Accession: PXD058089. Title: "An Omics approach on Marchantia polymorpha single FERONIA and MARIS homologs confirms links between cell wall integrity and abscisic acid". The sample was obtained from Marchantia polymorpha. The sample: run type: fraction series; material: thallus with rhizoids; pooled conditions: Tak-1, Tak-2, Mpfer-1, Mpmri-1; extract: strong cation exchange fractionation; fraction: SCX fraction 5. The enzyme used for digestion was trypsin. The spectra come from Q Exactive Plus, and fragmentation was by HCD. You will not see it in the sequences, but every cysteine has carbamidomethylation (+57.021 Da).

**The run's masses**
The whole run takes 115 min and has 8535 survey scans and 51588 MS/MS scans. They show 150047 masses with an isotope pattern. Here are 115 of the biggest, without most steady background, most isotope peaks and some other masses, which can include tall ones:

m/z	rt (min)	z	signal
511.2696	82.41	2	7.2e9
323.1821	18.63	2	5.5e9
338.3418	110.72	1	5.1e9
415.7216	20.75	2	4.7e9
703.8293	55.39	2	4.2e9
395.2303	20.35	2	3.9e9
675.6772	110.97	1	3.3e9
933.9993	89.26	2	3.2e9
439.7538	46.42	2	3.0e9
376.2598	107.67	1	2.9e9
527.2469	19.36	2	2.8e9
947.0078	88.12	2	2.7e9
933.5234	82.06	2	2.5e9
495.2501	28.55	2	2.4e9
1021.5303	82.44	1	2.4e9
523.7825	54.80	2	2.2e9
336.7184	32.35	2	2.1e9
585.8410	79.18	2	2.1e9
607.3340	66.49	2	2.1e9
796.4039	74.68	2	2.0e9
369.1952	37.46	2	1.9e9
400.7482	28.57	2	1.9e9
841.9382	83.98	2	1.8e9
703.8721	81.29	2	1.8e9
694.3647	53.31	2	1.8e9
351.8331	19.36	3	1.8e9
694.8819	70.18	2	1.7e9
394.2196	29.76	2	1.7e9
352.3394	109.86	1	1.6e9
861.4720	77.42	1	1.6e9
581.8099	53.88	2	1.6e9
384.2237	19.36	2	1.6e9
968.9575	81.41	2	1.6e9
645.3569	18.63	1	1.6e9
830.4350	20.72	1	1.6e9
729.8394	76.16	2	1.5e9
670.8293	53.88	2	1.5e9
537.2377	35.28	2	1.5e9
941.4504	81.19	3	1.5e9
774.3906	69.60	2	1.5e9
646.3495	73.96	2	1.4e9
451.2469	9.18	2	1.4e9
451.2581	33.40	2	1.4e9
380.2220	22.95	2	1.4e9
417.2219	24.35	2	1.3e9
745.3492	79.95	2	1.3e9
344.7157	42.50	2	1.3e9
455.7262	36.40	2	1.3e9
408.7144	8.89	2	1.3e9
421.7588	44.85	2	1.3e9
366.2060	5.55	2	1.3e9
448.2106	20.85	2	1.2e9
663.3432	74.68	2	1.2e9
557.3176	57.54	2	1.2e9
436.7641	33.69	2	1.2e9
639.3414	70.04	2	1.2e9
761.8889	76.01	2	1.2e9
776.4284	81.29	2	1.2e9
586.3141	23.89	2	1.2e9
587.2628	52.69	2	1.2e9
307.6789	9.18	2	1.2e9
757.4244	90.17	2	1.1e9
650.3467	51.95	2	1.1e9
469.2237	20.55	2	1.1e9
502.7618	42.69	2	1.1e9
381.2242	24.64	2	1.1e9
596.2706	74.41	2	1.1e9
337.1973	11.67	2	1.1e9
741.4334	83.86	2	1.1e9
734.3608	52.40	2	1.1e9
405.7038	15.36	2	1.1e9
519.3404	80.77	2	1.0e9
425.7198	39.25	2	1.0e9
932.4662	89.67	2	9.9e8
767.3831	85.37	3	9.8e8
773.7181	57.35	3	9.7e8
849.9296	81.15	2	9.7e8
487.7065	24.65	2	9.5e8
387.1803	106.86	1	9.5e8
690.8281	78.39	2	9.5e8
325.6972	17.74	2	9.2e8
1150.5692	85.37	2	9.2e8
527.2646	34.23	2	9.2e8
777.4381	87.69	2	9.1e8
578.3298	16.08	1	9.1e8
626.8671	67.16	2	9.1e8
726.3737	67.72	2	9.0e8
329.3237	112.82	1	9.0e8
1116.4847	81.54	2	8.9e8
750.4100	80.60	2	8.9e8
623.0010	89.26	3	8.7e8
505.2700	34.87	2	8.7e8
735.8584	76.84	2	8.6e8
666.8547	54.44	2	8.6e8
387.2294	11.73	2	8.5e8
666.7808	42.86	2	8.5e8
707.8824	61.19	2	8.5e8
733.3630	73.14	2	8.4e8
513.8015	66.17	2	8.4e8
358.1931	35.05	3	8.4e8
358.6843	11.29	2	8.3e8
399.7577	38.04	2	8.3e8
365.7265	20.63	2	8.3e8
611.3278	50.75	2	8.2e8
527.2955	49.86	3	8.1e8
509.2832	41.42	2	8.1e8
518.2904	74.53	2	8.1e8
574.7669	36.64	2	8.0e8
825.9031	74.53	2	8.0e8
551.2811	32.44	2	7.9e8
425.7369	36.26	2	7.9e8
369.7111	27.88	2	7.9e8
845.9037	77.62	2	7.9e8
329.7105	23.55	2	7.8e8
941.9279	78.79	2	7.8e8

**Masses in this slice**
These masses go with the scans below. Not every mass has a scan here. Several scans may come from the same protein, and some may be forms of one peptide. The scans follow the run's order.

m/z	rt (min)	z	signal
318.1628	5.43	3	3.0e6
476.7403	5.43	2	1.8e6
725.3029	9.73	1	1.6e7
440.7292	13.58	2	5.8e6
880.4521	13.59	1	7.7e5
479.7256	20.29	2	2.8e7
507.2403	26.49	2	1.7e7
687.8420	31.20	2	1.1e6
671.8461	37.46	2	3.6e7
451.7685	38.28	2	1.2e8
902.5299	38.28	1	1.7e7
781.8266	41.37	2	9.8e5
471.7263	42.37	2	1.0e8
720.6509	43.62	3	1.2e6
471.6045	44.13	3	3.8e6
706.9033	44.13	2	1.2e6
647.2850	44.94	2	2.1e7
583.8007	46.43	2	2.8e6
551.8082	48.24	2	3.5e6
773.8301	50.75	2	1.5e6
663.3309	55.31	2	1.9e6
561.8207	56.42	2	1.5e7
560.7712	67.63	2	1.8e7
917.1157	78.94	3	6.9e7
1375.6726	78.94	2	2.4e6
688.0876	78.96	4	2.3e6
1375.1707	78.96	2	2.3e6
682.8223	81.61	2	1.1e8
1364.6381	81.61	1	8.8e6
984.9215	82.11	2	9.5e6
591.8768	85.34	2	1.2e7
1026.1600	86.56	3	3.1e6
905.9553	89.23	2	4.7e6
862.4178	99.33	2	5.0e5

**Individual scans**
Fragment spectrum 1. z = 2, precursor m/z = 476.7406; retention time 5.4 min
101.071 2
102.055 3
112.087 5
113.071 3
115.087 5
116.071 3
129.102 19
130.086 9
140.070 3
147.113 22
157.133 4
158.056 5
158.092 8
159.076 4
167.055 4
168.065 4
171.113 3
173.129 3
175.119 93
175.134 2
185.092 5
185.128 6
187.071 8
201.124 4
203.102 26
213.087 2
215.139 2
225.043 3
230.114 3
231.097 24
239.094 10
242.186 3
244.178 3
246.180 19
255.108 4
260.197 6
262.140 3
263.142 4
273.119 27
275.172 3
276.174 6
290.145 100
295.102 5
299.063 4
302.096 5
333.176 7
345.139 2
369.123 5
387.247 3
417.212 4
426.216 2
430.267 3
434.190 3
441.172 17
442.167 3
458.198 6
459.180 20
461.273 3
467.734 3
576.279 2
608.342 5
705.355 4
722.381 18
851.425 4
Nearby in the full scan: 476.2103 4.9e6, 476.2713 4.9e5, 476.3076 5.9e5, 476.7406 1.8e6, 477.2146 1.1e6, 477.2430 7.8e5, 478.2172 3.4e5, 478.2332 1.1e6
Explained peaks: 147.11 is y1, 333.18 is y3, 461.27 is y4, 608.34 is y5, 722.38 is y6, 851.43 is y7, 426.22 is y7++, 231.10 is b2, 345.14 is b3, 129.10 is y1-H2O, 130.09 is y1-NH3, 705.36 is y6-NH3, 417.21 is y7-H2O++, 213.09 is b2-H2O, 203.10 is a2, 467.73 is p-H2O++, 102.06 is Imm-E
Plausible peptides: {"TENFKGEK": 0.99}

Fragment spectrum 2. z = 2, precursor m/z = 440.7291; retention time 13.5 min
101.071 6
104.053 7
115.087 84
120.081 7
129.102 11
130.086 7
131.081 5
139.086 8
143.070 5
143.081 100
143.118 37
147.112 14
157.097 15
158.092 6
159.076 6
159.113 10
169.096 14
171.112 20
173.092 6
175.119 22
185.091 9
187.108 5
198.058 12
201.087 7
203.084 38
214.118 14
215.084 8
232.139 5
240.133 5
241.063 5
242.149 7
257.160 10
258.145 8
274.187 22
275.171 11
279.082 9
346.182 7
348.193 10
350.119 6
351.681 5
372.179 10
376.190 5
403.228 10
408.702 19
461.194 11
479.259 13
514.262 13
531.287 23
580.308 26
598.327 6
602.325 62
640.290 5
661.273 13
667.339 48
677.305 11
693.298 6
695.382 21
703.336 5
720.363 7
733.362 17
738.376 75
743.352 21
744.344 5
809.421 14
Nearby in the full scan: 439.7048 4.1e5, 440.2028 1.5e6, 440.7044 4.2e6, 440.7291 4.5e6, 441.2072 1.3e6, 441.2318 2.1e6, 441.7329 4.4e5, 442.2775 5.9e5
Explained peaks: 147.11 is y1, 275.17 is y2, 479.26 is y4, 240.13 is y4++, 580.31 is y5, 667.34 is y6, 738.38 is y7, 809.42 is y8, 143.08 is b2, 214.12 is b3, 129.10 is y1-H2O, 130.09 is y1-NH3, 257.16 is y2-H2O, 258.15 is y2-NH3, 720.36 is y7-H2O, 115.09 is a2, 131.08 is int AS-CO, 159.08 is int AS, 101.07 is Imm-Q, 120.08 is Imm-F
Plausible peptides: {"AAASTGFQK": 0.99}
Looks chimeric with: MM[Oxidation]AQEVR (2+), giving 175.12 is y1, 274.19 is y2, 279.08 is b2, 350.12 is b3, 403.23 is y3, 531.29 is y4, 602.33 is y5

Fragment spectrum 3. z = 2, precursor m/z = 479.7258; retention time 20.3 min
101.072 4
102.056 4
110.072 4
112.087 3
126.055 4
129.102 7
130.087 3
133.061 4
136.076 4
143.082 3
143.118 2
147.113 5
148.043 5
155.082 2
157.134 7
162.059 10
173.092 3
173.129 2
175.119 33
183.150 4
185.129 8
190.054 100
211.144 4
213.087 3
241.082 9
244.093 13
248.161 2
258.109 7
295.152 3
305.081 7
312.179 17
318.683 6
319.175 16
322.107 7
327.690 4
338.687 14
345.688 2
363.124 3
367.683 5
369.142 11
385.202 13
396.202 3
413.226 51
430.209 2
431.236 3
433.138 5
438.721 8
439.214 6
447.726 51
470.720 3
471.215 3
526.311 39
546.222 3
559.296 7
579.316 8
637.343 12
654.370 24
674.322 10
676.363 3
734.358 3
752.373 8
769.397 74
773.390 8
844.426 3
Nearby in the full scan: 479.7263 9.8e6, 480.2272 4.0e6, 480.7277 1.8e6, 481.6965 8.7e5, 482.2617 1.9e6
Explained peaks: 175.12 is y1, 312.18 is y2, 413.23 is y3, 526.31 is y4, 654.37 is y5, 327.69 is y5++, 769.40 is y6, 385.20 is y6++, 190.05 is b1, 305.08 is b2, 433.14 is b3, 546.22 is b4, 295.15 is y2-NH3, 396.20 is y3-NH3, 637.34 is y5-NH3, 318.68 is y5-H2O++, 319.18 is y5-NH3++, 752.37 is y6-NH3, 241.08 is b2-CH4SO, 369.14 is b3-CH4SO, 162.06 is a1, 447.73 is p-CH4SO++, 470.72 is p-H2O++, 471.22 is p-NH3++, 244.09 is int DQ, 101.07 is Imm-Q, 110.07 is Imm-H, 112.09 is Imm-R-NH3
Plausible peptides: {"[Acetyl]-M[Oxidation]DQITHR": 0.99}

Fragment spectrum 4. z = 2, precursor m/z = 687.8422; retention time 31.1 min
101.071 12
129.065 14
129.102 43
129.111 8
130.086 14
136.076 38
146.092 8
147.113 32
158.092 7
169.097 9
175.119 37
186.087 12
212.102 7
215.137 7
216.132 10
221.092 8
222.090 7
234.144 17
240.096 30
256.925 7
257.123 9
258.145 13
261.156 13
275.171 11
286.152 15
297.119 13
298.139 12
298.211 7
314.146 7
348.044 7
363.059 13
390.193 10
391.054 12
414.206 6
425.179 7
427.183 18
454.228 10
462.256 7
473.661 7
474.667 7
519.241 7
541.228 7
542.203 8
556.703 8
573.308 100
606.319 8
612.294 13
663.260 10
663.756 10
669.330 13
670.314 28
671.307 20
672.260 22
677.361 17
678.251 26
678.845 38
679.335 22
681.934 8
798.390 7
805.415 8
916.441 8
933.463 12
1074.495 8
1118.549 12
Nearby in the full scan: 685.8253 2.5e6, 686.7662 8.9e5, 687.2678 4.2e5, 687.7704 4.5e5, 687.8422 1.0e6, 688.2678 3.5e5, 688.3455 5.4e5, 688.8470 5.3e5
Explained peaks: 147.11 is y1, 275.17 is y2, 606.32 is y4, 677.36 is y5, 805.42 is y6, 933.46 is y7, 1118.55 is y9, 257.12 is b2, 314.15 is b3, 129.10 is y1-H2O, 130.09 is y1-NH3, 258.15 is y2-NH3, 916.44 is y7-NH3, 240.10 is b2-NH3, 297.12 is b3-NH3, 425.18 is b4-NH3, 101.07 is a1, 286.15 is a3, 678.85 is p-H2O++, 679.34 is p-NH3++
Plausible peptides: {"QQGQQQAW[Dioxidation]LQK": 0.90}

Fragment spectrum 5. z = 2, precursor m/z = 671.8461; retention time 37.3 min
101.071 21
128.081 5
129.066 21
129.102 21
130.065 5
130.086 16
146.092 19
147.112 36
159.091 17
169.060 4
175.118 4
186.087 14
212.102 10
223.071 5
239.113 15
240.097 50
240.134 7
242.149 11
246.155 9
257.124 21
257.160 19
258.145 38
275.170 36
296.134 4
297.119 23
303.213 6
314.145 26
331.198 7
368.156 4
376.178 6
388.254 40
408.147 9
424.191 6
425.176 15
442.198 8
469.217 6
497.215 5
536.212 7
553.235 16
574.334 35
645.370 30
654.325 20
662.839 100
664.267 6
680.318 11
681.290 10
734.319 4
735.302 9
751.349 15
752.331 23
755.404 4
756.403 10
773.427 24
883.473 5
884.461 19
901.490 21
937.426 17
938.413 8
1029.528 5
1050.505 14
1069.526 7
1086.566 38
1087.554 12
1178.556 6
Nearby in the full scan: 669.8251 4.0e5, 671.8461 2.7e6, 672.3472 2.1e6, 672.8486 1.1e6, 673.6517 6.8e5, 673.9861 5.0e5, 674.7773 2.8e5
Against scan 4, this peptide measures about 31.99 Da lighter. Recurring here: scan 4's b2, b3, y1 and y2. Moved by the same mass: that scan's y4 to 574.33, y5 to 645.37, y6 to 773.43, y7 to 901.49, y9 to 1086.57.
Explained peaks: 147.11 is y1, 275.17 is y2, 388.25 is y3, 574.33 is y4, 645.37 is y5, 773.43 is y6, 901.49 is y7, 1086.57 is y9, 257.12 is b2, 314.15 is b3, 129.10 is y1-H2O, 130.09 is y1-NH3, 257.16 is y2-H2O, 258.15 is y2-NH3, 756.40 is y6-NH3, 884.46 is y7-NH3, 239.11 is b2-H2O, 240.10 is b2-NH3, 296.13 is b3-H2O, 297.12 is b3-NH3, 424.19 is b4-H2O, 425.18 is b4-NH3, 553.24 is b5-NH3, 681.29 is b6-NH3, 751.35 is b7-H2O, 752.33 is b7-NH3, 937.43 is b8-H2O, 938.41 is b8-NH3, 1050.51 is b9-H2O, 1178.56 is b10-H2O, 101.07 is a1, 662.84 is p-H2O++, 186.09 is int QG, 242.15 is int LQ, 159.09 is Imm-W
Plausible peptides: {"QQGQQQAWLQK": 0.99}

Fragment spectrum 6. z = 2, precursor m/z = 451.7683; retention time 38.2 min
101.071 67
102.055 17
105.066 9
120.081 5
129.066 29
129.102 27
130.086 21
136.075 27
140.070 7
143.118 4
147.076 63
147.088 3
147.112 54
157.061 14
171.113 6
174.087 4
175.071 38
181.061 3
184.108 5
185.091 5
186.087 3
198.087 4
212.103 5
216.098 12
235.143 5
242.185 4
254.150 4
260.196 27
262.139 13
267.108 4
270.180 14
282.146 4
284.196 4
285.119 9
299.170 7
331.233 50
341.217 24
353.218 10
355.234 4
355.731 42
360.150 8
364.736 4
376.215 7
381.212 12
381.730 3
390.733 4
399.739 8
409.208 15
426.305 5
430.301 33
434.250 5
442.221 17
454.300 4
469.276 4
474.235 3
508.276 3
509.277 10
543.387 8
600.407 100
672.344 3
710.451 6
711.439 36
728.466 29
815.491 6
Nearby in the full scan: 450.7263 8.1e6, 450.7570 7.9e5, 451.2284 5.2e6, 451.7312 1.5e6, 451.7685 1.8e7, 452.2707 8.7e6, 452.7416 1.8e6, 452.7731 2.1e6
Explained peaks: 147.11 is y1, 260.20 is y2, 331.23 is y3, 430.30 is y4, 543.39 is y5, 600.41 is y6, 728.47 is y7, 364.74 is y7++, 815.49 is y8, 175.07 is b2, 360.15 is b4, 129.10 is y1-H2O, 130.09 is y1-NH3, 242.19 is y2-H2O, 711.44 is y7-NH3, 399.74 is y8-NH3++, 157.06 is b2-H2O, 285.12 is b3-H2O, 147.08 is a2, 143.12 is int GI-CO, 171.11 is int GI, 186.09 is int QG, 198.09 is int SQ-H2O, 216.10 is int SQ, 270.18 is int GIV, 284.20 is int IVA, 299.17 is int QGI, 341.22 is int GIVA, 101.07 is Imm-Q
Plausible peptides: {"SSQGIVALK": 0.99}

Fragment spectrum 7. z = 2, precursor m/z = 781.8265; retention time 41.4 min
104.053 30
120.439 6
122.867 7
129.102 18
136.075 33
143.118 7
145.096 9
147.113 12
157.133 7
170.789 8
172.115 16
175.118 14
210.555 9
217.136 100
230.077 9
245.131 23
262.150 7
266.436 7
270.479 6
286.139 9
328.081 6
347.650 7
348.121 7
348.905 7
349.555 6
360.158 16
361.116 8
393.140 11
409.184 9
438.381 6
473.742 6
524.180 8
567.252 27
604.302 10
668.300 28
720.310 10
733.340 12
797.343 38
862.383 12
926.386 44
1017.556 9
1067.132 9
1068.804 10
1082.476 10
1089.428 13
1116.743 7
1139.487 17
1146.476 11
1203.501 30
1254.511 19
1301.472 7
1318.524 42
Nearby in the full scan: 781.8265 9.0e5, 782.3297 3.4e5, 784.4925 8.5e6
Explained peaks: 175.12 is y1, 262.15 is y2, 409.18 is y3, 567.25 is y5, 668.30 is y6, 797.34 is y7, 926.39 is y8, 1146.48 is y10, 1203.50 is y11, 1318.52 is y12, 245.13 is b2, 360.16 is b3, 604.30 is y6-CH4SO, 862.38 is y8-CH4SO, 1082.48 is y10-CH4SO, 1139.49 is y11-CH4SO, 217.14 is a2, 230.08 is int DGG, 286.14 is int LDG, 393.14 is int DGGY, 104.05 is Imm-M, 136.08 is Imm-Y
Plausible peptides: {"MLDGGYEETGTM[Oxidation]SR": 0.99}

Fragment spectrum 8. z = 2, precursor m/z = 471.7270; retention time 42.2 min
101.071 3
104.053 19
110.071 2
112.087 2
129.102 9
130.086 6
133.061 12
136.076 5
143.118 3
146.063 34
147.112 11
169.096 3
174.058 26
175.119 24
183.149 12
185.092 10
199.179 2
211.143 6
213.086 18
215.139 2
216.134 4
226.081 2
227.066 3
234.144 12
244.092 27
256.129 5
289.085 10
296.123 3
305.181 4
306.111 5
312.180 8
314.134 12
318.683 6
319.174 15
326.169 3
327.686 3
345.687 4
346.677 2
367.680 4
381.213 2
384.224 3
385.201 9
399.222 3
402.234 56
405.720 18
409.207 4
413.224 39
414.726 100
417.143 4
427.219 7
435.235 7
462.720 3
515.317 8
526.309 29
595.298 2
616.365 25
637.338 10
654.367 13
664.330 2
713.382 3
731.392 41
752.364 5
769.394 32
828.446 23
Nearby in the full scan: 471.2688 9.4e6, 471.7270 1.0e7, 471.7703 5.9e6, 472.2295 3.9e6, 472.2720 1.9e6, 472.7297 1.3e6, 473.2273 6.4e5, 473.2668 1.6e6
Compared with scan 3, the neutral mass is about 16.00 Da lighter. Recurring here: scan 3's y1, y2, y3, y4, y5, y5++, y6 and y6++. Shifted by that mass: scan 3's b1 to 174.06, b2 to 289.09, b3 to 417.14.
Explained peaks: 175.12 is y1, 312.18 is y2, 413.22 is y3, 526.31 is y4, 654.37 is y5, 327.69 is y5++, 769.39 is y6, 385.20 is y6++, 174.06 is b1, 289.09 is b2, 417.14 is b3, 637.34 is y5-NH3, 318.68 is y5-H2O++, 319.17 is y5-NH3++, 752.36 is y6-NH3, 146.06 is a1, 462.72 is p-H2O++, 101.07 is Imm-Q, 104.05 is Imm-M, 110.07 is Imm-H, 112.09 is Imm-R-NH3
Plausible peptides: {"[Acetyl]-MDQITHR": 0.99}
Looks chimeric with: LPDTLPASK (2+), giving 147.11 is y1, 211.14 is b2, 234.14 is y2, 305.18 is y3, 326.17 is b3, 402.23 is y4, 427.22 is b4, 515.32 is y5, 616.37 is y6, 731.39 is y7, 828.45 is y8

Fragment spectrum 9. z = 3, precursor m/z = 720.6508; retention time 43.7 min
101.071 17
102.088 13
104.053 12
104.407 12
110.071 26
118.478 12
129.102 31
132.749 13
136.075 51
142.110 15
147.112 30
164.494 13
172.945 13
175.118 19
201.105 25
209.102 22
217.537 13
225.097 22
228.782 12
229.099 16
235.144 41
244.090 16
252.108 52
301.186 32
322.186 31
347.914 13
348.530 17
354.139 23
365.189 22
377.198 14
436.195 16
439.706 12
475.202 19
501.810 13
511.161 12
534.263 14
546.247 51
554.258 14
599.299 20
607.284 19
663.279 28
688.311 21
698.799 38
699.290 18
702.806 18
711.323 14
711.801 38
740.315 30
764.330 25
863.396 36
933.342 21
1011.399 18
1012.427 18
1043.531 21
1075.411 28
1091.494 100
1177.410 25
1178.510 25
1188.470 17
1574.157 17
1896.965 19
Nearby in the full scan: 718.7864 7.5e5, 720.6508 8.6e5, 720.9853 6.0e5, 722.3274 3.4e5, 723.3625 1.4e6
Explained peaks: 147.11 is y1, 377.20 is y3, 764.33 is y6, 863.40 is y7, 1091.49 is y9, 546.25 is y9++, 1178.51 is y10, 225.10 is b2, 354.14 is b3, 554.26 is b5, 740.32 is b7, 698.80 is b13++, 129.10 is y1-H2O, 607.28 is b6-H2O, 101.07 is Imm-Q, 104.05 is Imm-M, 110.07 is Imm-H
Plausible peptides: {"SHELSADNQSPMVEEETEK": 0.99}

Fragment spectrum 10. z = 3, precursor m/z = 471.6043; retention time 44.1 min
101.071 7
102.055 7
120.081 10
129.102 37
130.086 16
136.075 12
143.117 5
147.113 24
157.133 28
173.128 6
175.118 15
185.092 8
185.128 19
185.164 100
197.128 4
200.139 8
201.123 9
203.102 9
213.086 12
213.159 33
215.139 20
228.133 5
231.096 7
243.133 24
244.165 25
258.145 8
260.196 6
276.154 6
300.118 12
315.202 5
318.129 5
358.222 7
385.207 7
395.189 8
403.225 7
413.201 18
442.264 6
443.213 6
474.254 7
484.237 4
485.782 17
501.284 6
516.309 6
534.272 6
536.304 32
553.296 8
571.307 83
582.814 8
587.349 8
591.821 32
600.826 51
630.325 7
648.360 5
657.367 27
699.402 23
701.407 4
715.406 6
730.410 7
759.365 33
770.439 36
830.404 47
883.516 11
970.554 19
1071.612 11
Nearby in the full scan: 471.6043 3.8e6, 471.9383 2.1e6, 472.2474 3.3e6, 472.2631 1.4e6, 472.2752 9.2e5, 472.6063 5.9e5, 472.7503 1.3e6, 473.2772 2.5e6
Explained peaks: 147.11 is y1, 276.15 is y2, 474.25 is y4, 571.31 is y5, 699.40 is y6, 770.44 is y7, 883.52 is y8, 442.26 is y8++, 970.55 is y9, 485.78 is y9++, 536.30 is y10++, 600.83 is y11++, 657.37 is y12++, 213.16 is b2, 129.10 is y1-H2O, 130.09 is y1-NH3, 258.15 is y2-H2O, 553.30 is y5-H2O, 591.82 is y11-H2O++, 648.36 is y12-H2O++, 185.16 is a2, 173.13 is int SL-CO, 200.14 is int AK, 201.12 is int SL, 203.10 is int ET-CO, 213.09 is int ET-H2O, 215.14 is int LE-CO, 231.10 is int ET, 243.13 is int LE, 300.12 is int ETS-H2O, 318.13 is int ETS, 102.06 is Imm-E
Plausible peptides: {"VLETSLAKPPTEK": 0.99}
Looks chimeric with: IAEEWAPK (2+), giving 185.13 is b2, 244.17 is y2, 315.20 is y3, 443.21 is b4, 501.28 is y4, 630.33 is y5, 759.37 is y6, 830.40 is y7

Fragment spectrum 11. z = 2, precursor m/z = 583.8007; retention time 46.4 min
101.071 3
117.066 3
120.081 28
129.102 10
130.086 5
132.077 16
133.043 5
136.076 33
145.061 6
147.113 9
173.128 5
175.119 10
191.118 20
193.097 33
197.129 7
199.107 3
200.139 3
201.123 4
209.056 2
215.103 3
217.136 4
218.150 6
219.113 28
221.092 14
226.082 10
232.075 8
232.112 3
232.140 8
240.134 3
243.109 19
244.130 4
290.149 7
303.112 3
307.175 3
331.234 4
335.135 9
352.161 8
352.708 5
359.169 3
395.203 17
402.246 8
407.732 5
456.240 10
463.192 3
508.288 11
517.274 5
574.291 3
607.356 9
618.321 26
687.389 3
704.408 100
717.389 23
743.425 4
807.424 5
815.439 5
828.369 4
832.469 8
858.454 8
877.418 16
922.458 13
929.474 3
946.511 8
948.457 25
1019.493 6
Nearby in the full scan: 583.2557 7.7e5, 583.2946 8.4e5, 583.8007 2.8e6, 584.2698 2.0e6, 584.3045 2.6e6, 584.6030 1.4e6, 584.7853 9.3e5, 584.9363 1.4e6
Explained peaks: 175.12 is y1, 232.14 is y2, 395.20 is y3, 508.29 is y4, 607.36 is y5, 704.41 is y6, 352.71 is y6++, 832.47 is y7, 946.51 is y8, 221.09 is b2, 335.14 is b3, 463.19 is b4, 815.44 is y7-NH3, 193.10 is a2, 197.13 is int PV, 243.11 is int NQ, 101.07 is Imm-Q, 136.08 is Imm-Y
Plausible peptides: {"GYNQPVIYGR": 0.99}

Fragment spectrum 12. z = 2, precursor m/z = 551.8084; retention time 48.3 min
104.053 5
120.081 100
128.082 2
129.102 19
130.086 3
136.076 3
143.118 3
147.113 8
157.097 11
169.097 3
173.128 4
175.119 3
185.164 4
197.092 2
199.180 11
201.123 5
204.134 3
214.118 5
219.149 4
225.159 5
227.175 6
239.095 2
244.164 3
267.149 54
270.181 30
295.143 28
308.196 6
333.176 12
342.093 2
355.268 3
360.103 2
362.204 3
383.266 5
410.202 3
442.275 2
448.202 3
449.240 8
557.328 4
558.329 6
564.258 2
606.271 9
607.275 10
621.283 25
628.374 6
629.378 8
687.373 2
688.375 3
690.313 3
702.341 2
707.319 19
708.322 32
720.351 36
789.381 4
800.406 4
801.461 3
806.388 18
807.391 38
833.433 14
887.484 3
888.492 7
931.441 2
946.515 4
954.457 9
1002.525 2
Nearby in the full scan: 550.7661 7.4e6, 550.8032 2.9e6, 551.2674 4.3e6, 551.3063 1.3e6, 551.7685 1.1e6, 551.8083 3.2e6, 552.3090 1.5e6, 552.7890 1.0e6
Explained peaks: 147.11 is y1, 204.13 is y2, 362.20 is y4, 449.24 is y5, 564.26 is y6, 621.28 is y7, 720.35 is y8, 833.43 is y9, 946.52 is y10, 157.10 is b2, 270.18 is b3, 383.27 is b4, 130.09 is y1-NH3, 702.34 is y8-H2O, 129.10 is a2, 355.27 is a4
Plausible peptides: {"GVLIVGDSGTGK": 0.99}
Looks chimeric with: FFVTGTDGEK (2+), giving 295.14 is b2, 333.18 is y3, 448.20 is y4, 606.27 is y6, 707.32 is y7, 806.39 is y8

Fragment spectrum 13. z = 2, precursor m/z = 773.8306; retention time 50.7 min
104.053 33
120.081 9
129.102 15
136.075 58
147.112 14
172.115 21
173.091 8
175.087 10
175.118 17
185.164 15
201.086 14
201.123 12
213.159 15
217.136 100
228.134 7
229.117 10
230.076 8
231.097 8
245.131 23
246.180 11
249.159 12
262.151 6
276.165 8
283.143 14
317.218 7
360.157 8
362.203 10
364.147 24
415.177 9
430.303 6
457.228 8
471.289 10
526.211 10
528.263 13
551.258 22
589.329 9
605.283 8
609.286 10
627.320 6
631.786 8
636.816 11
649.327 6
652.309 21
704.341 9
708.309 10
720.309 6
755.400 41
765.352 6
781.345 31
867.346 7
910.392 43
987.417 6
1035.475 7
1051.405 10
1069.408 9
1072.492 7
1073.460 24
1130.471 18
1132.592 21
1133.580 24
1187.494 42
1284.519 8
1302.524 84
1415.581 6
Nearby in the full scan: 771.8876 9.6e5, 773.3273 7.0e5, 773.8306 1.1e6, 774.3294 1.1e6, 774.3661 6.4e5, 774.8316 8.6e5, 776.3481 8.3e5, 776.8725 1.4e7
Relative to scan 7, the neutral mass is about 15.99 Da lighter. Recurring here: scan 7's b2, b3, y1 and y2. Shifted by that mass: that scan's y5 to 551.26, y6 to 652.31, y7 to 781.35, y8 to 910.39, y10 to 1130.47.
Explained peaks: 175.12 is y1, 262.15 is y2, 551.26 is y5, 652.31 is y6, 781.35 is y7, 910.39 is y8, 1073.46 is y9, 1130.47 is y10, 1187.49 is y11, 1302.52 is y12, 708.31 is y13++, 245.13 is b2, 360.16 is b3, 1284.52 is y12-H2O, 217.14 is a2, 201.12 is int LD-CO, 229.12 is int LD, 230.08 is int DGG, 231.10 is int ET, 104.05 is Imm-M, 136.08 is Imm-Y
Plausible peptides: {"MLDGGYEETGTMSR": 0.99}

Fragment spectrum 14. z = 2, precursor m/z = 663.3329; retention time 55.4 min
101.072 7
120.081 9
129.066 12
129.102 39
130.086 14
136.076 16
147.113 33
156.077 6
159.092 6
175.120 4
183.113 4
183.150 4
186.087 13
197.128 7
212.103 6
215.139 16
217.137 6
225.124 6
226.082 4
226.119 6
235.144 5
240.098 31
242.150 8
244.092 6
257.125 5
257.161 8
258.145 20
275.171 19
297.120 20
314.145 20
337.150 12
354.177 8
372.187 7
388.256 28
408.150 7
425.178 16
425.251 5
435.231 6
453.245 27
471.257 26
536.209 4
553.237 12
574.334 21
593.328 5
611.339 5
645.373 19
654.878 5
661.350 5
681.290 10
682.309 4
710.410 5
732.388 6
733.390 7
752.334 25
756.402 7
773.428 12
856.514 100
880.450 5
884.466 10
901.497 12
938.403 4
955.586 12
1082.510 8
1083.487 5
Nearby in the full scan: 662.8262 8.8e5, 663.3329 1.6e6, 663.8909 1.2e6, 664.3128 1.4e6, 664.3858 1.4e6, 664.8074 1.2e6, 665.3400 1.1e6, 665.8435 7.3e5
Relative to scan 5, the neutral mass is about 17.03 Da lighter. Shared peaks include scan 5's y1, y2, y3, y4, y5, y6 and y7. Moved by the same mass: that scan's b2 to 240.10, b3 to 297.12.
Explained peaks: 147.11 is y1, 275.17 is y2, 388.26 is y3, 574.33 is y4, 645.37 is y5, 773.43 is y6, 901.50 is y7, 240.10 is b2, 297.12 is b3, 425.18 is b4, 553.24 is b5, 681.29 is b6, 752.33 is b7, 938.40 is b8, 129.10 is y1-H2O, 130.09 is y1-NH3, 257.16 is y2-H2O, 258.15 is y2-NH3, 756.40 is y6-NH3, 884.47 is y7-NH3, 408.15 is b4-NH3, 536.21 is b5-NH3, 212.10 is a2, 186.09 is int QG, 242.15 is int LQ, 257.13 is int QQ, 314.15 is int QGQ, 101.07 is Imm-Q, 159.09 is Imm-W
Plausible peptides: {"[Gln->pyro-Glu]-QQGQQQAWLQK": 0.99}
Looks chimeric with: ENKVPIAESLVK (2+), giving 244.09 is b2, 372.19 is b3, 471.26 is b4, 856.51 is y8, 955.59 is y9

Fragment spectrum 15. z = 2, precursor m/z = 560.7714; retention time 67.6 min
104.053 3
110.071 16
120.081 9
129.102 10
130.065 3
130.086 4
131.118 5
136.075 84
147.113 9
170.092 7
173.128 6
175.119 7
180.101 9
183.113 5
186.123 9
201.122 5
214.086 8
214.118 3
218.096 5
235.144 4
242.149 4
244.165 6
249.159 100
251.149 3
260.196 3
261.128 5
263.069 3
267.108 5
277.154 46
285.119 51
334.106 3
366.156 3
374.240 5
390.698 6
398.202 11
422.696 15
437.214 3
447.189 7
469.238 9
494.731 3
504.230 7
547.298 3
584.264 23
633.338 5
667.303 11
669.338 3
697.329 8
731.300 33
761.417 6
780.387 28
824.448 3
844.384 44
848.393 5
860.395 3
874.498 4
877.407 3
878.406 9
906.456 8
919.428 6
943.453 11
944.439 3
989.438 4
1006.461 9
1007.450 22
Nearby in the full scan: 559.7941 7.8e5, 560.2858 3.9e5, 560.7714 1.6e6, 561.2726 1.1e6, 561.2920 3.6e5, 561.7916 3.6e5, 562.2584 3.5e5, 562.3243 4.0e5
Explained peaks: 285.12 is y2, 398.20 is y3, 469.24 is y4, 584.26 is y5, 731.30 is y6, 366.16 is y6++, 844.38 is y7, 422.70 is y7++, 1007.45 is y8, 504.23 is y8++, 277.15 is b2, 267.11 is y2-H2O, 667.30 is y6-CH4SO, 780.39 is y7-CH4SO, 390.70 is y7-CH4SO++, 943.45 is y8-CH4SO, 989.44 is y8-H2O, 249.16 is a2, 251.15 is int LH, 261.13 is int LM[Oxidation], 263.07 is int M[Oxidation]D, 334.11 is int M[Oxidation]DA, 437.21 is int DALH, 447.19 is int LM[Oxidation]DA, 104.05 is Imm-M, 110.07 is Imm-H, 136.08 is Imm-Y
Plausible peptides: {"IYLM[Oxidation]DALHE": 0.99}

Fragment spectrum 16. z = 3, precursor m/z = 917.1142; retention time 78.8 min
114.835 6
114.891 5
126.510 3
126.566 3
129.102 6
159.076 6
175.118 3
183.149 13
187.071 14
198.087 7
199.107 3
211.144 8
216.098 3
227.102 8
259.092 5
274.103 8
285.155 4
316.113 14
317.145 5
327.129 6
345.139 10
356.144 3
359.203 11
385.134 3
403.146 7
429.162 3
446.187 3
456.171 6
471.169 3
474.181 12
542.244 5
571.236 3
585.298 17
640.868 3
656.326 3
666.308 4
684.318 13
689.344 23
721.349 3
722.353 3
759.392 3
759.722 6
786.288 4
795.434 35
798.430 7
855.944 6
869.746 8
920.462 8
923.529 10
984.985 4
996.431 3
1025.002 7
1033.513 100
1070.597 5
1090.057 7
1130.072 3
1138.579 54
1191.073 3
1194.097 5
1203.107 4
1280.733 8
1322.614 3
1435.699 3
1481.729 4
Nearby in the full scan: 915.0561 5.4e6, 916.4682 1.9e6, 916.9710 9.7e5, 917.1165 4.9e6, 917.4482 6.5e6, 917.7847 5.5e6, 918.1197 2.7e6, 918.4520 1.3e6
Explained peaks: 175.12 is y1, 359.20 is y3, 585.30 is y5, 795.43 is y7, 923.53 is y8, 1070.60 is y9, 1280.73 is y11, 640.87 is y11++, 798.43 is y14++, 855.94 is y15++, 920.46 is y16++, 984.99 is y17++, 1033.51 is y18++, 1090.06 is y19++, 1138.58 is y20++, 1203.11 is y21++, 159.08 is b2, 216.10 is b3, 345.14 is b4, 474.18 is b5, 571.24 is b6, 684.32 is b7, 1025.00 is y18-NH3++, 1130.07 is y20-NH3++, 1194.10 is y21-H2O++, 198.09 is b3-H2O, 327.13 is b4-H2O, 456.17 is b5-H2O, 666.31 is b7-H2O, 317.15 is a4, 446.19 is a5, 656.33 is a7, 183.15 is int PL-CO, 187.07 is int GE, 199.11 is int EP-CO, 211.14 is int PL, 227.10 is int EP, 259.09 is int EE, 274.10 is int SGE, 316.11 is int GEE, 356.14 is int EEP, 403.15 is int SGEE, 471.17 is int PEED
Plausible peptides: {"ASGEEPLPEEDSNNPLFKPIPEPSR": 0.99}

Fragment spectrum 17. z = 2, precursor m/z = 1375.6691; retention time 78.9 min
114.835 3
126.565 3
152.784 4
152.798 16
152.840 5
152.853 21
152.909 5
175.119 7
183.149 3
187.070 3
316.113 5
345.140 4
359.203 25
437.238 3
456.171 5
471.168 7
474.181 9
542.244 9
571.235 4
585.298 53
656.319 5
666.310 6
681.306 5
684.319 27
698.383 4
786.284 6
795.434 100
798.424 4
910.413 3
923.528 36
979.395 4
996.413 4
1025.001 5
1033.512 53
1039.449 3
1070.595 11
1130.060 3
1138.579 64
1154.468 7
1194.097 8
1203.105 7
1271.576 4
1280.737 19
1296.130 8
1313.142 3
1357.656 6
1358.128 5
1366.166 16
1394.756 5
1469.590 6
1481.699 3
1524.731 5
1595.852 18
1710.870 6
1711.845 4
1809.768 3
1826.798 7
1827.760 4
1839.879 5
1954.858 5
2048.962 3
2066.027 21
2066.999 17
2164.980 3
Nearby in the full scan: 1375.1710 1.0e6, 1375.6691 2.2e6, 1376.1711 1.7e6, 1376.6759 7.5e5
Explained peaks: 175.12 is y1, 359.20 is y3, 585.30 is y5, 698.38 is y6, 795.43 is y7, 923.53 is y8, 1070.60 is y9, 1280.74 is y11, 1595.85 is y14, 798.42 is y14++, 1710.87 is y15, 2066.03 is y18, 1033.51 is y18++, 1138.58 is y20++, 1203.11 is y21++, 1296.13 is y23++, 345.14 is b4, 474.18 is b5, 571.24 is b6, 684.32 is b7, 910.41 is b9, 1039.45 is b10, 1469.59 is b14, 1826.80 is b17, 1025.00 is y18-NH3++, 1130.06 is y20-NH3++, 1194.10 is y21-H2O++, 456.17 is b5-H2O, 666.31 is b7-H2O, 1809.77 is b17-NH3, 656.32 is a7, 1366.17 is p-H2O++, 187.07 is int GE, 316.11 is int GEE, 437.24 is int EPLP, 471.17 is int PEED, 681.31 is int PLPEED
Plausible peptides: {"ASGEEPLPEEDSNNPLFKPIPEPSR with an M+1 precursor": 0.99}

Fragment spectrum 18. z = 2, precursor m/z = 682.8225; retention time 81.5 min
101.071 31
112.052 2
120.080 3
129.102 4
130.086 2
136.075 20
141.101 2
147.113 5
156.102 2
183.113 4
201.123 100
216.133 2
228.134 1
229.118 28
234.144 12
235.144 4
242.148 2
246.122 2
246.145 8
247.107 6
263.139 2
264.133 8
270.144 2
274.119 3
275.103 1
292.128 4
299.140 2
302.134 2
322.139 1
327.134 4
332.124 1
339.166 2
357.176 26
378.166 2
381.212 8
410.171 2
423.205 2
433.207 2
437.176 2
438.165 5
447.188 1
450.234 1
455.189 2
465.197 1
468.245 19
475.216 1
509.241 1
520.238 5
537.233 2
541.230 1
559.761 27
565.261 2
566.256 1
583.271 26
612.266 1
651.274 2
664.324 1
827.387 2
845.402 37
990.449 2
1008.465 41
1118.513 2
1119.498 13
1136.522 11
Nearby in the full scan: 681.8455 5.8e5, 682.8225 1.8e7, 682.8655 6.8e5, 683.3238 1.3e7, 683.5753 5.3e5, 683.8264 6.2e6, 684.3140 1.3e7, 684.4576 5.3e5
Explained peaks: 147.11 is y1, 234.14 is y2, 381.21 is y3, 468.25 is y4, 583.27 is y5, 845.40 is y7, 423.21 is y7++, 1008.47 is y8, 1136.52 is y9, 229.12 is b2, 357.18 is b3, 520.24 is b4, 129.10 is y1-H2O, 130.09 is y1-NH3, 216.13 is y2-H2O, 450.23 is y4-H2O, 565.26 is y5-H2O, 664.32 is y6-H2O, 827.39 is y7-H2O, 990.45 is y8-H2O, 1118.51 is y9-H2O, 1119.50 is y9-NH3, 559.76 is y9-H2O++, 339.17 is b3-H2O, 201.12 is a2, 235.14 is int YV-CO, 242.15 is int IQ, 263.14 is int YV, 264.13 is int QY-CO, 292.13 is int QY, 299.14 is int YY-CO, 302.13 is int VDS, 322.14 is int SFS, 327.13 is int YY, 378.17 is int YVD, 455.19 is int QYY, 465.20 is int YVDS, 541.23 is int YYVD, 101.07 is Imm-Q, 120.08 is Imm-F, 136.08 is Imm-Y
Plausible peptides: {"DIQYYVDSFSK": 0.99}

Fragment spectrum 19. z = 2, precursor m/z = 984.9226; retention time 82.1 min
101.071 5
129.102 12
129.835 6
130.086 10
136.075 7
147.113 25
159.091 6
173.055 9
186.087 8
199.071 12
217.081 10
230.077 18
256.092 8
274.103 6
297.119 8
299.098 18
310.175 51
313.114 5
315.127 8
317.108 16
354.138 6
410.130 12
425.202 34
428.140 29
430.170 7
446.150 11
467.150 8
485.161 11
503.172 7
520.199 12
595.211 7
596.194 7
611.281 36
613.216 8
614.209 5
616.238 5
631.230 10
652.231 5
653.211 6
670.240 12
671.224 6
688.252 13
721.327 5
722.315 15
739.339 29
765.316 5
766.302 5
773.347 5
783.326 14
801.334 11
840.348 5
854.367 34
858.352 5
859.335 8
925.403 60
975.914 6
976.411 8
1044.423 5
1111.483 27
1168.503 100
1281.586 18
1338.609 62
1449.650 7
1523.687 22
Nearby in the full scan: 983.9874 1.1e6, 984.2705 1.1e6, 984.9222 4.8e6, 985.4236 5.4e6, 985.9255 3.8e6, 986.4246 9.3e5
Explained peaks: 147.11 is y1, 310.18 is y2, 425.20 is y3, 611.28 is y4, 739.34 is y5, 854.37 is y6, 925.40 is y7, 1111.48 is y8, 1168.50 is y9, 1281.59 is y10, 1338.61 is y11, 1523.69 is y13, 173.06 is b2, 230.08 is b3, 317.11 is b4, 446.15 is b5, 503.17 is b6, 631.23 is b7, 688.25 is b8, 801.33 is b9, 858.35 is b10, 129.10 is y1-H2O, 130.09 is y1-NH3, 721.33 is y5-H2O, 722.32 is y5-NH3, 1449.65 is y12-NH3, 299.10 is b4-H2O, 428.14 is b5-H2O, 485.16 is b6-H2O, 613.22 is b7-H2O, 614.21 is b7-NH3, 670.24 is b8-H2O, 671.22 is b8-NH3, 783.33 is b9-H2O, 840.35 is b10-H2O, 975.91 is p-H2O++, 976.41 is p-NH3++, 186.09 is int GQ, 199.07 is int SE-H2O, 217.08 is int SE, 256.09 is int GSE-H2O, 274.10 is int GSE, 297.12 is int EGQ-H2O, 315.13 is int EGQ, 430.17 is int DQW, 101.07 is Imm-Q, 136.08 is Imm-Y, 159.09 is Imm-W
Plausible peptides: {"DGGSEGQGLGWADQWDYK": 0.99}

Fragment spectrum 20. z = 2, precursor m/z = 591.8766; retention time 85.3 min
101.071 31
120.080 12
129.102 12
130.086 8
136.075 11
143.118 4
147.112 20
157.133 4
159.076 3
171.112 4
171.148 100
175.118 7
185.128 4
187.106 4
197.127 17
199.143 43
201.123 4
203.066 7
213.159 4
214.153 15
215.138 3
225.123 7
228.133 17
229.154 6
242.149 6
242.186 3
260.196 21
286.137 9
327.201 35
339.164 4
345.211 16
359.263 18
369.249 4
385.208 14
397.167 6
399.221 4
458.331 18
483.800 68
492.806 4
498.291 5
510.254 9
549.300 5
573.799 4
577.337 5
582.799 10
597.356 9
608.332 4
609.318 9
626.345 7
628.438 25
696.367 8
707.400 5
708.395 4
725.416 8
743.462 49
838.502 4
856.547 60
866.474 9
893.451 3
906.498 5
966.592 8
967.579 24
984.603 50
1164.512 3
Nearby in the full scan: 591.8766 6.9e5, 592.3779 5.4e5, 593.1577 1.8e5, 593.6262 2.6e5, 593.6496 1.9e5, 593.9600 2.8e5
Explained peaks: 147.11 is y1, 260.20 is y2, 359.26 is y3, 458.33 is y4, 628.44 is y6, 743.46 is y7, 856.55 is y8, 984.60 is y9, 492.81 is y9++, 199.14 is b2, 327.20 is b3, 725.42 is b7, 129.10 is y1-H2O, 130.09 is y1-NH3, 242.19 is y2-H2O, 966.59 is y9-H2O, 967.58 is y9-NH3, 483.80 is y9-H2O++, 707.40 is b7-H2O, 708.40 is b7-NH3, 171.15 is a2, 143.12 is int GL-CO, 171.11 is int GL, 213.16 is int LV, 214.15 is int QI-CO, 228.13 is int VQ, 242.15 is int QI, 286.14 is int IDG, 369.25 is int GLVV, 385.21 is int DGLV, 399.22 is int IDGL, 101.07 is Imm-Q
Plausible peptides: {"VVQIDGLVVLK": 0.99}
Looks chimeric with: SDLGLFGFPTK (2+), giving 203.07 is b2, 345.21 is y3, 549.30 is y5, 696.37 is y6, 866.47 is y8

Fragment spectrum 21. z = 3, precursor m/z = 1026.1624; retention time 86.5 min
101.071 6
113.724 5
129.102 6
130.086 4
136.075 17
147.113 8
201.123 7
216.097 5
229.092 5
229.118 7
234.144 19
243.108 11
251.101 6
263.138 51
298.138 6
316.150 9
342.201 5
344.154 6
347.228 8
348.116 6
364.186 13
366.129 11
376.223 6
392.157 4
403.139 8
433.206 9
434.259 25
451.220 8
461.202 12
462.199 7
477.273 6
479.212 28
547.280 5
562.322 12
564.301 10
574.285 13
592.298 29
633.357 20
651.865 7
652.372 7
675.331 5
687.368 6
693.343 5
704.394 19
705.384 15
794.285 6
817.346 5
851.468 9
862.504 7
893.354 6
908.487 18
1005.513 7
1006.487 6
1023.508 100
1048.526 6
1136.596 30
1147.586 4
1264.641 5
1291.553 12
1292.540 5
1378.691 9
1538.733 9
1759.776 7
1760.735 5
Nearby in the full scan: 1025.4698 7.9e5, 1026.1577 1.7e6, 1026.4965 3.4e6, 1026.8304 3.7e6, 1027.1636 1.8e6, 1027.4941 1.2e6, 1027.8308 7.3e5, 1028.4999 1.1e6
Explained peaks: 147.11 is y1, 234.14 is y2, 347.23 is y3, 434.26 is y4, 562.32 is y5, 633.36 is y6, 704.39 is y7, 851.47 is y8, 908.49 is y9, 1023.51 is y10, 1136.60 is y11, 1264.64 is y12, 1378.69 is y13, 229.12 is b2, 316.15 is b3, 479.21 is b4, 592.30 is b5, 705.38 is b6, 1048.53 is b9, 1147.59 is b10, 1538.73 is b13, 129.10 is y1-H2O, 130.09 is y1-NH3, 1006.49 is y10-NH3, 298.14 is b3-H2O, 461.20 is b4-H2O, 574.29 is b5-H2O, 687.37 is b6-H2O, 201.12 is a2, 451.22 is a4, 564.30 is a5, 216.10 is int TN, 229.09 is int NN, 243.11 is int NQ, 251.10 is int SY, 344.15 is int TNQ, 348.12 is int DSY-H2O, 364.19 is int SYL, 366.13 is int DSY, 392.16 is int NNY, 403.14 is int CNQ, 433.21 is int IN[Deamidated]GF, 477.27 is int SYLI, 101.07 is Imm-Q, 136.08 is Imm-Y
Plausible peptides: {"LDSYLITNQVNNYCNQIN[Deamidated]GFAAQSLSK": 0.99}

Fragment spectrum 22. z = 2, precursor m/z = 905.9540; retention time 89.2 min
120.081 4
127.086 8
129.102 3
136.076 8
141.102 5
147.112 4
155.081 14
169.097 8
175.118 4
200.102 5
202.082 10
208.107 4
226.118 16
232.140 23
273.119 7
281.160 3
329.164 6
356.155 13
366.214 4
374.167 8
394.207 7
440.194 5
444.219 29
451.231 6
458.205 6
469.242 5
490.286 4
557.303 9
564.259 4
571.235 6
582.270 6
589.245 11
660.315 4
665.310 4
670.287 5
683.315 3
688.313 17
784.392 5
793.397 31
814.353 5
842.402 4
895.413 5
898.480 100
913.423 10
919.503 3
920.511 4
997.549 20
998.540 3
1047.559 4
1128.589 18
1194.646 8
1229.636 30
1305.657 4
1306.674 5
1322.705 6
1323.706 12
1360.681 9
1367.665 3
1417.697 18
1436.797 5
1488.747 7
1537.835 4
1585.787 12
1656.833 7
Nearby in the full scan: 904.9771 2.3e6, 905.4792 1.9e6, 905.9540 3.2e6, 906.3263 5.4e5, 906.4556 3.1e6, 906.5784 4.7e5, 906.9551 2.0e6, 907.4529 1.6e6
Explained peaks: 175.12 is y1, 232.14 is y2, 444.22 is y4, 557.30 is y5, 898.48 is y8, 997.55 is y9, 1128.59 is y10, 1229.64 is y11, 1360.68 is y12, 1417.70 is y13, 1585.79 is y15, 793.40 is y15++, 1656.83 is y16, 155.08 is b2, 226.12 is b3, 394.21 is b5, 451.23 is b6, 582.27 is b7, 683.32 is b8, 814.35 is b9, 913.42 is b10, 208.11 is b3-H2O, 564.26 is b7-H2O, 665.31 is b8-H2O, 895.41 is b10-H2O, 127.09 is a2, 366.21 is a5, 141.10 is int PA-CO, 169.10 is int PA, 458.21 is int PAGMT, 589.25 is int PAGMTM
Plausible peptides: {"GPAPAGMTMVPMLLPDGR": 0.99}

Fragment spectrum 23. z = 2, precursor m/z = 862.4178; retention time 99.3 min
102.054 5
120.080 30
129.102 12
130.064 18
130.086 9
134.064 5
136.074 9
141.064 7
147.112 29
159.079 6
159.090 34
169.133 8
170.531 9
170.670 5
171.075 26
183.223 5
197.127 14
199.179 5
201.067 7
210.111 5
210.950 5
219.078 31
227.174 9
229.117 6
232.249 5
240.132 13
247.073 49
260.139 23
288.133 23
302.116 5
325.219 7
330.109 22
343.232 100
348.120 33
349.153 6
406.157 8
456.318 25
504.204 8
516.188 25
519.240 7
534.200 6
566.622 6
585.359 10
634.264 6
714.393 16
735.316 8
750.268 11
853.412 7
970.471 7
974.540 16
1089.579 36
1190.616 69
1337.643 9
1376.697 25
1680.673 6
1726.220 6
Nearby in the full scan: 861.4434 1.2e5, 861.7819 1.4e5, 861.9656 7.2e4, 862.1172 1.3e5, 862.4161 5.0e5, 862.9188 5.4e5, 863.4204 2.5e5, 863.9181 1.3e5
Explained peaks: 147.11 is y1, 343.23 is y3, 456.32 is y4, 585.36 is y5, 714.39 is y6, 974.54 is y8, 1089.58 is y9, 1190.62 is y10, 1376.70 is y11, 247.07 is b2, 348.12 is b3, 534.20 is b4, 750.27 is b6, 129.10 is y1-H2O, 130.09 is y1-NH3, 325.22 is y3-H2O, 330.11 is b3-H2O, 516.19 is b4-H2O, 219.08 is a2, 853.41 is p-H2O++, 169.13 is int PV-CO, 197.13 is int PV, 229.12 is int DI, 260.14 is int TW-CO, 288.13 is int TW, 406.16 is int FEE, 504.20 is int TWTD, 519.24 is int IFEE, 102.05 is Imm-E, 120.08 is Imm-F, 159.09 is Imm-W
Plausible peptides: {"N[Deamidated]MTWTDIFEEIPVK": 0.99}

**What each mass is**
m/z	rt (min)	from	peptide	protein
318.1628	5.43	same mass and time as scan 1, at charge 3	TENFKGEK	Eukaryotic translation initiation factor 3 subunit H (A0A176W616)
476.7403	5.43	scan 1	TENFKGEK	Eukaryotic translation initiation factor 3 subunit H (A0A176W616)
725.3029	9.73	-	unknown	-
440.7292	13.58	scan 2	AAASTGFQK	Uncharacterized protein (A0A176WME4)
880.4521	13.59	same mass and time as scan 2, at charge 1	AAASTGFQK	Uncharacterized protein (A0A176WME4)
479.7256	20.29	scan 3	[Acetyl]-M[Oxidation]DQITHR	soluble epoxide hydrolase (A0A2R6XCX1)
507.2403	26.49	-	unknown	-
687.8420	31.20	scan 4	QQGQQQAW[Dioxidation]LQK	Eukaryotic translation initiation factor 3 subunit H (A0A176W616)
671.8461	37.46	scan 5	QQGQQQAWLQK	Eukaryotic translation initiation factor 3 subunit H (A0A176W616)
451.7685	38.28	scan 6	SSQGIVALK	Eukaryotic translation initiation factor 3 subunit H (A0A176W616)
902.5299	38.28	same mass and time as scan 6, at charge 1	SSQGIVALK	Eukaryotic translation initiation factor 3 subunit H (A0A176W616)
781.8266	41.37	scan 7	MLDGGYEETGTM[Oxidation]SR	AAA+ ATPase domain-containing protein (A0A176WBU5)
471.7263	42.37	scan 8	[Acetyl]-MDQITHR	soluble epoxide hydrolase (A0A2R6XCX1)
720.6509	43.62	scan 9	SHELSADNQSPMVEEETEK	AAA+ ATPase domain-containing protein (A0A176WBU5)
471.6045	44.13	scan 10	VLETSLAKPPTEK	RRM domain-containing protein (A0A176VJX5)
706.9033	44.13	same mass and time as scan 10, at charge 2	VLETSLAKPPTEK	RRM domain-containing protein (A0A176VJX5)
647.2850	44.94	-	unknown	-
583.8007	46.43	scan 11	GYNQPVIYGR	RRM domain-containing protein (A0A176VJX5)
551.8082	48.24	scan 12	GVLIVGDSGTGK	AAA+ ATPase domain-containing protein (A0A176WBU5)
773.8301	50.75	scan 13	MLDGGYEETGTMSR	AAA+ ATPase domain-containing protein (A0A176WBU5)
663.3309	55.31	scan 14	[Gln->pyro-Glu]-QQGQQQAWLQK	Eukaryotic translation initiation factor 3 subunit H (A0A176W616)
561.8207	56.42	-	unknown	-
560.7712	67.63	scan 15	IYLM[Oxidation]DALHE	Eukaryotic translation initiation factor 3 subunit H (A0A176W616)
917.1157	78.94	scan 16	ASGEEPLPEEDSNNPLFKPIPEPSR	Eukaryotic translation initiation factor 3 subunit H (A0A176W616)
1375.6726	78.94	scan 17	ASGEEPLPEEDSNNPLFKPIPEPSR with an M+1 precursor	Eukaryotic translation initiation factor 3 subunit H (A0A176W616)
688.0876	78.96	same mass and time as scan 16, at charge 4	ASGEEPLPEEDSNNPLFKPIPEPSR	Eukaryotic translation initiation factor 3 subunit H (A0A176W616)
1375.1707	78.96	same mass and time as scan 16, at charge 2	ASGEEPLPEEDSNNPLFKPIPEPSR	Eukaryotic translation initiation factor 3 subunit H (A0A176W616)
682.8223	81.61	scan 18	DIQYYVDSFSK	soluble epoxide hydrolase (A0A2R6XCX1)
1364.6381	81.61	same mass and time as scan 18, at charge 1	DIQYYVDSFSK	soluble epoxide hydrolase (A0A2R6XCX1)
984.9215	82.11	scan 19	DGGSEGQGLGWADQWDYK	Uncharacterized protein (A0A176WME4)
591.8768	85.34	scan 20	VVQIDGLVVLK	Eukaryotic translation initiation factor 3 subunit H (A0A176W616)
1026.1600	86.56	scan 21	LDSYLITNQVNNYCNQIN[Deamidated]GFAAQSLSK	Eukaryotic translation initiation factor 3 subunit H (A0A176W616)
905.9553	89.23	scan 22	GPAPAGMTMVPMLLPDGR	RRM domain-containing protein (A0A176VJX5)
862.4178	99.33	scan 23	N[Deamidated]MTWTDIFEEIPVK	Eukaryotic translation initiation factor 3 subunit H (A0A176W616)

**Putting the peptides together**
- Scans 1, 4, 5, 6, 14, 15, 16, 17, 20, 21 and 23: 8 peptides of Eukaryotic translation initiation factor 3 subunit H (AXG93_2520s1220, A0A176W616). These scans cover residues 68-78, 188-196, 210-217, 222-235, 302-312 and 322-382 of its 382 residues.
- Scans 2 and 19: 2 peptides of Uncharacterized protein (AXG93_1054s1010, A0A176WME4). These scans cover residues 5-22 and 53-61 of its 368 residues.
- Scans 3, 8 and 18: 2 peptides of soluble epoxide hydrolase (MARPO_0023s0163, A0A2R6XCX1). These scans cover residues 1-7 and 212-222 of its 315 residues.
- Scans 7, 9, 12 and 13: 3 peptides of AAA+ ATPase domain-containing protein (AXG93_4003s1070, A0A176WBU5). These scans cover residues 284-302, 938-949 and 1257-1270 of its 1439 residues.
- Scans 10, 11 and 22: 3 peptides of RRM domain-containing protein (AXG93_154s1260, A0A176VJX5). These scans cover residues 462-474 and 518-545 of its 602 residues.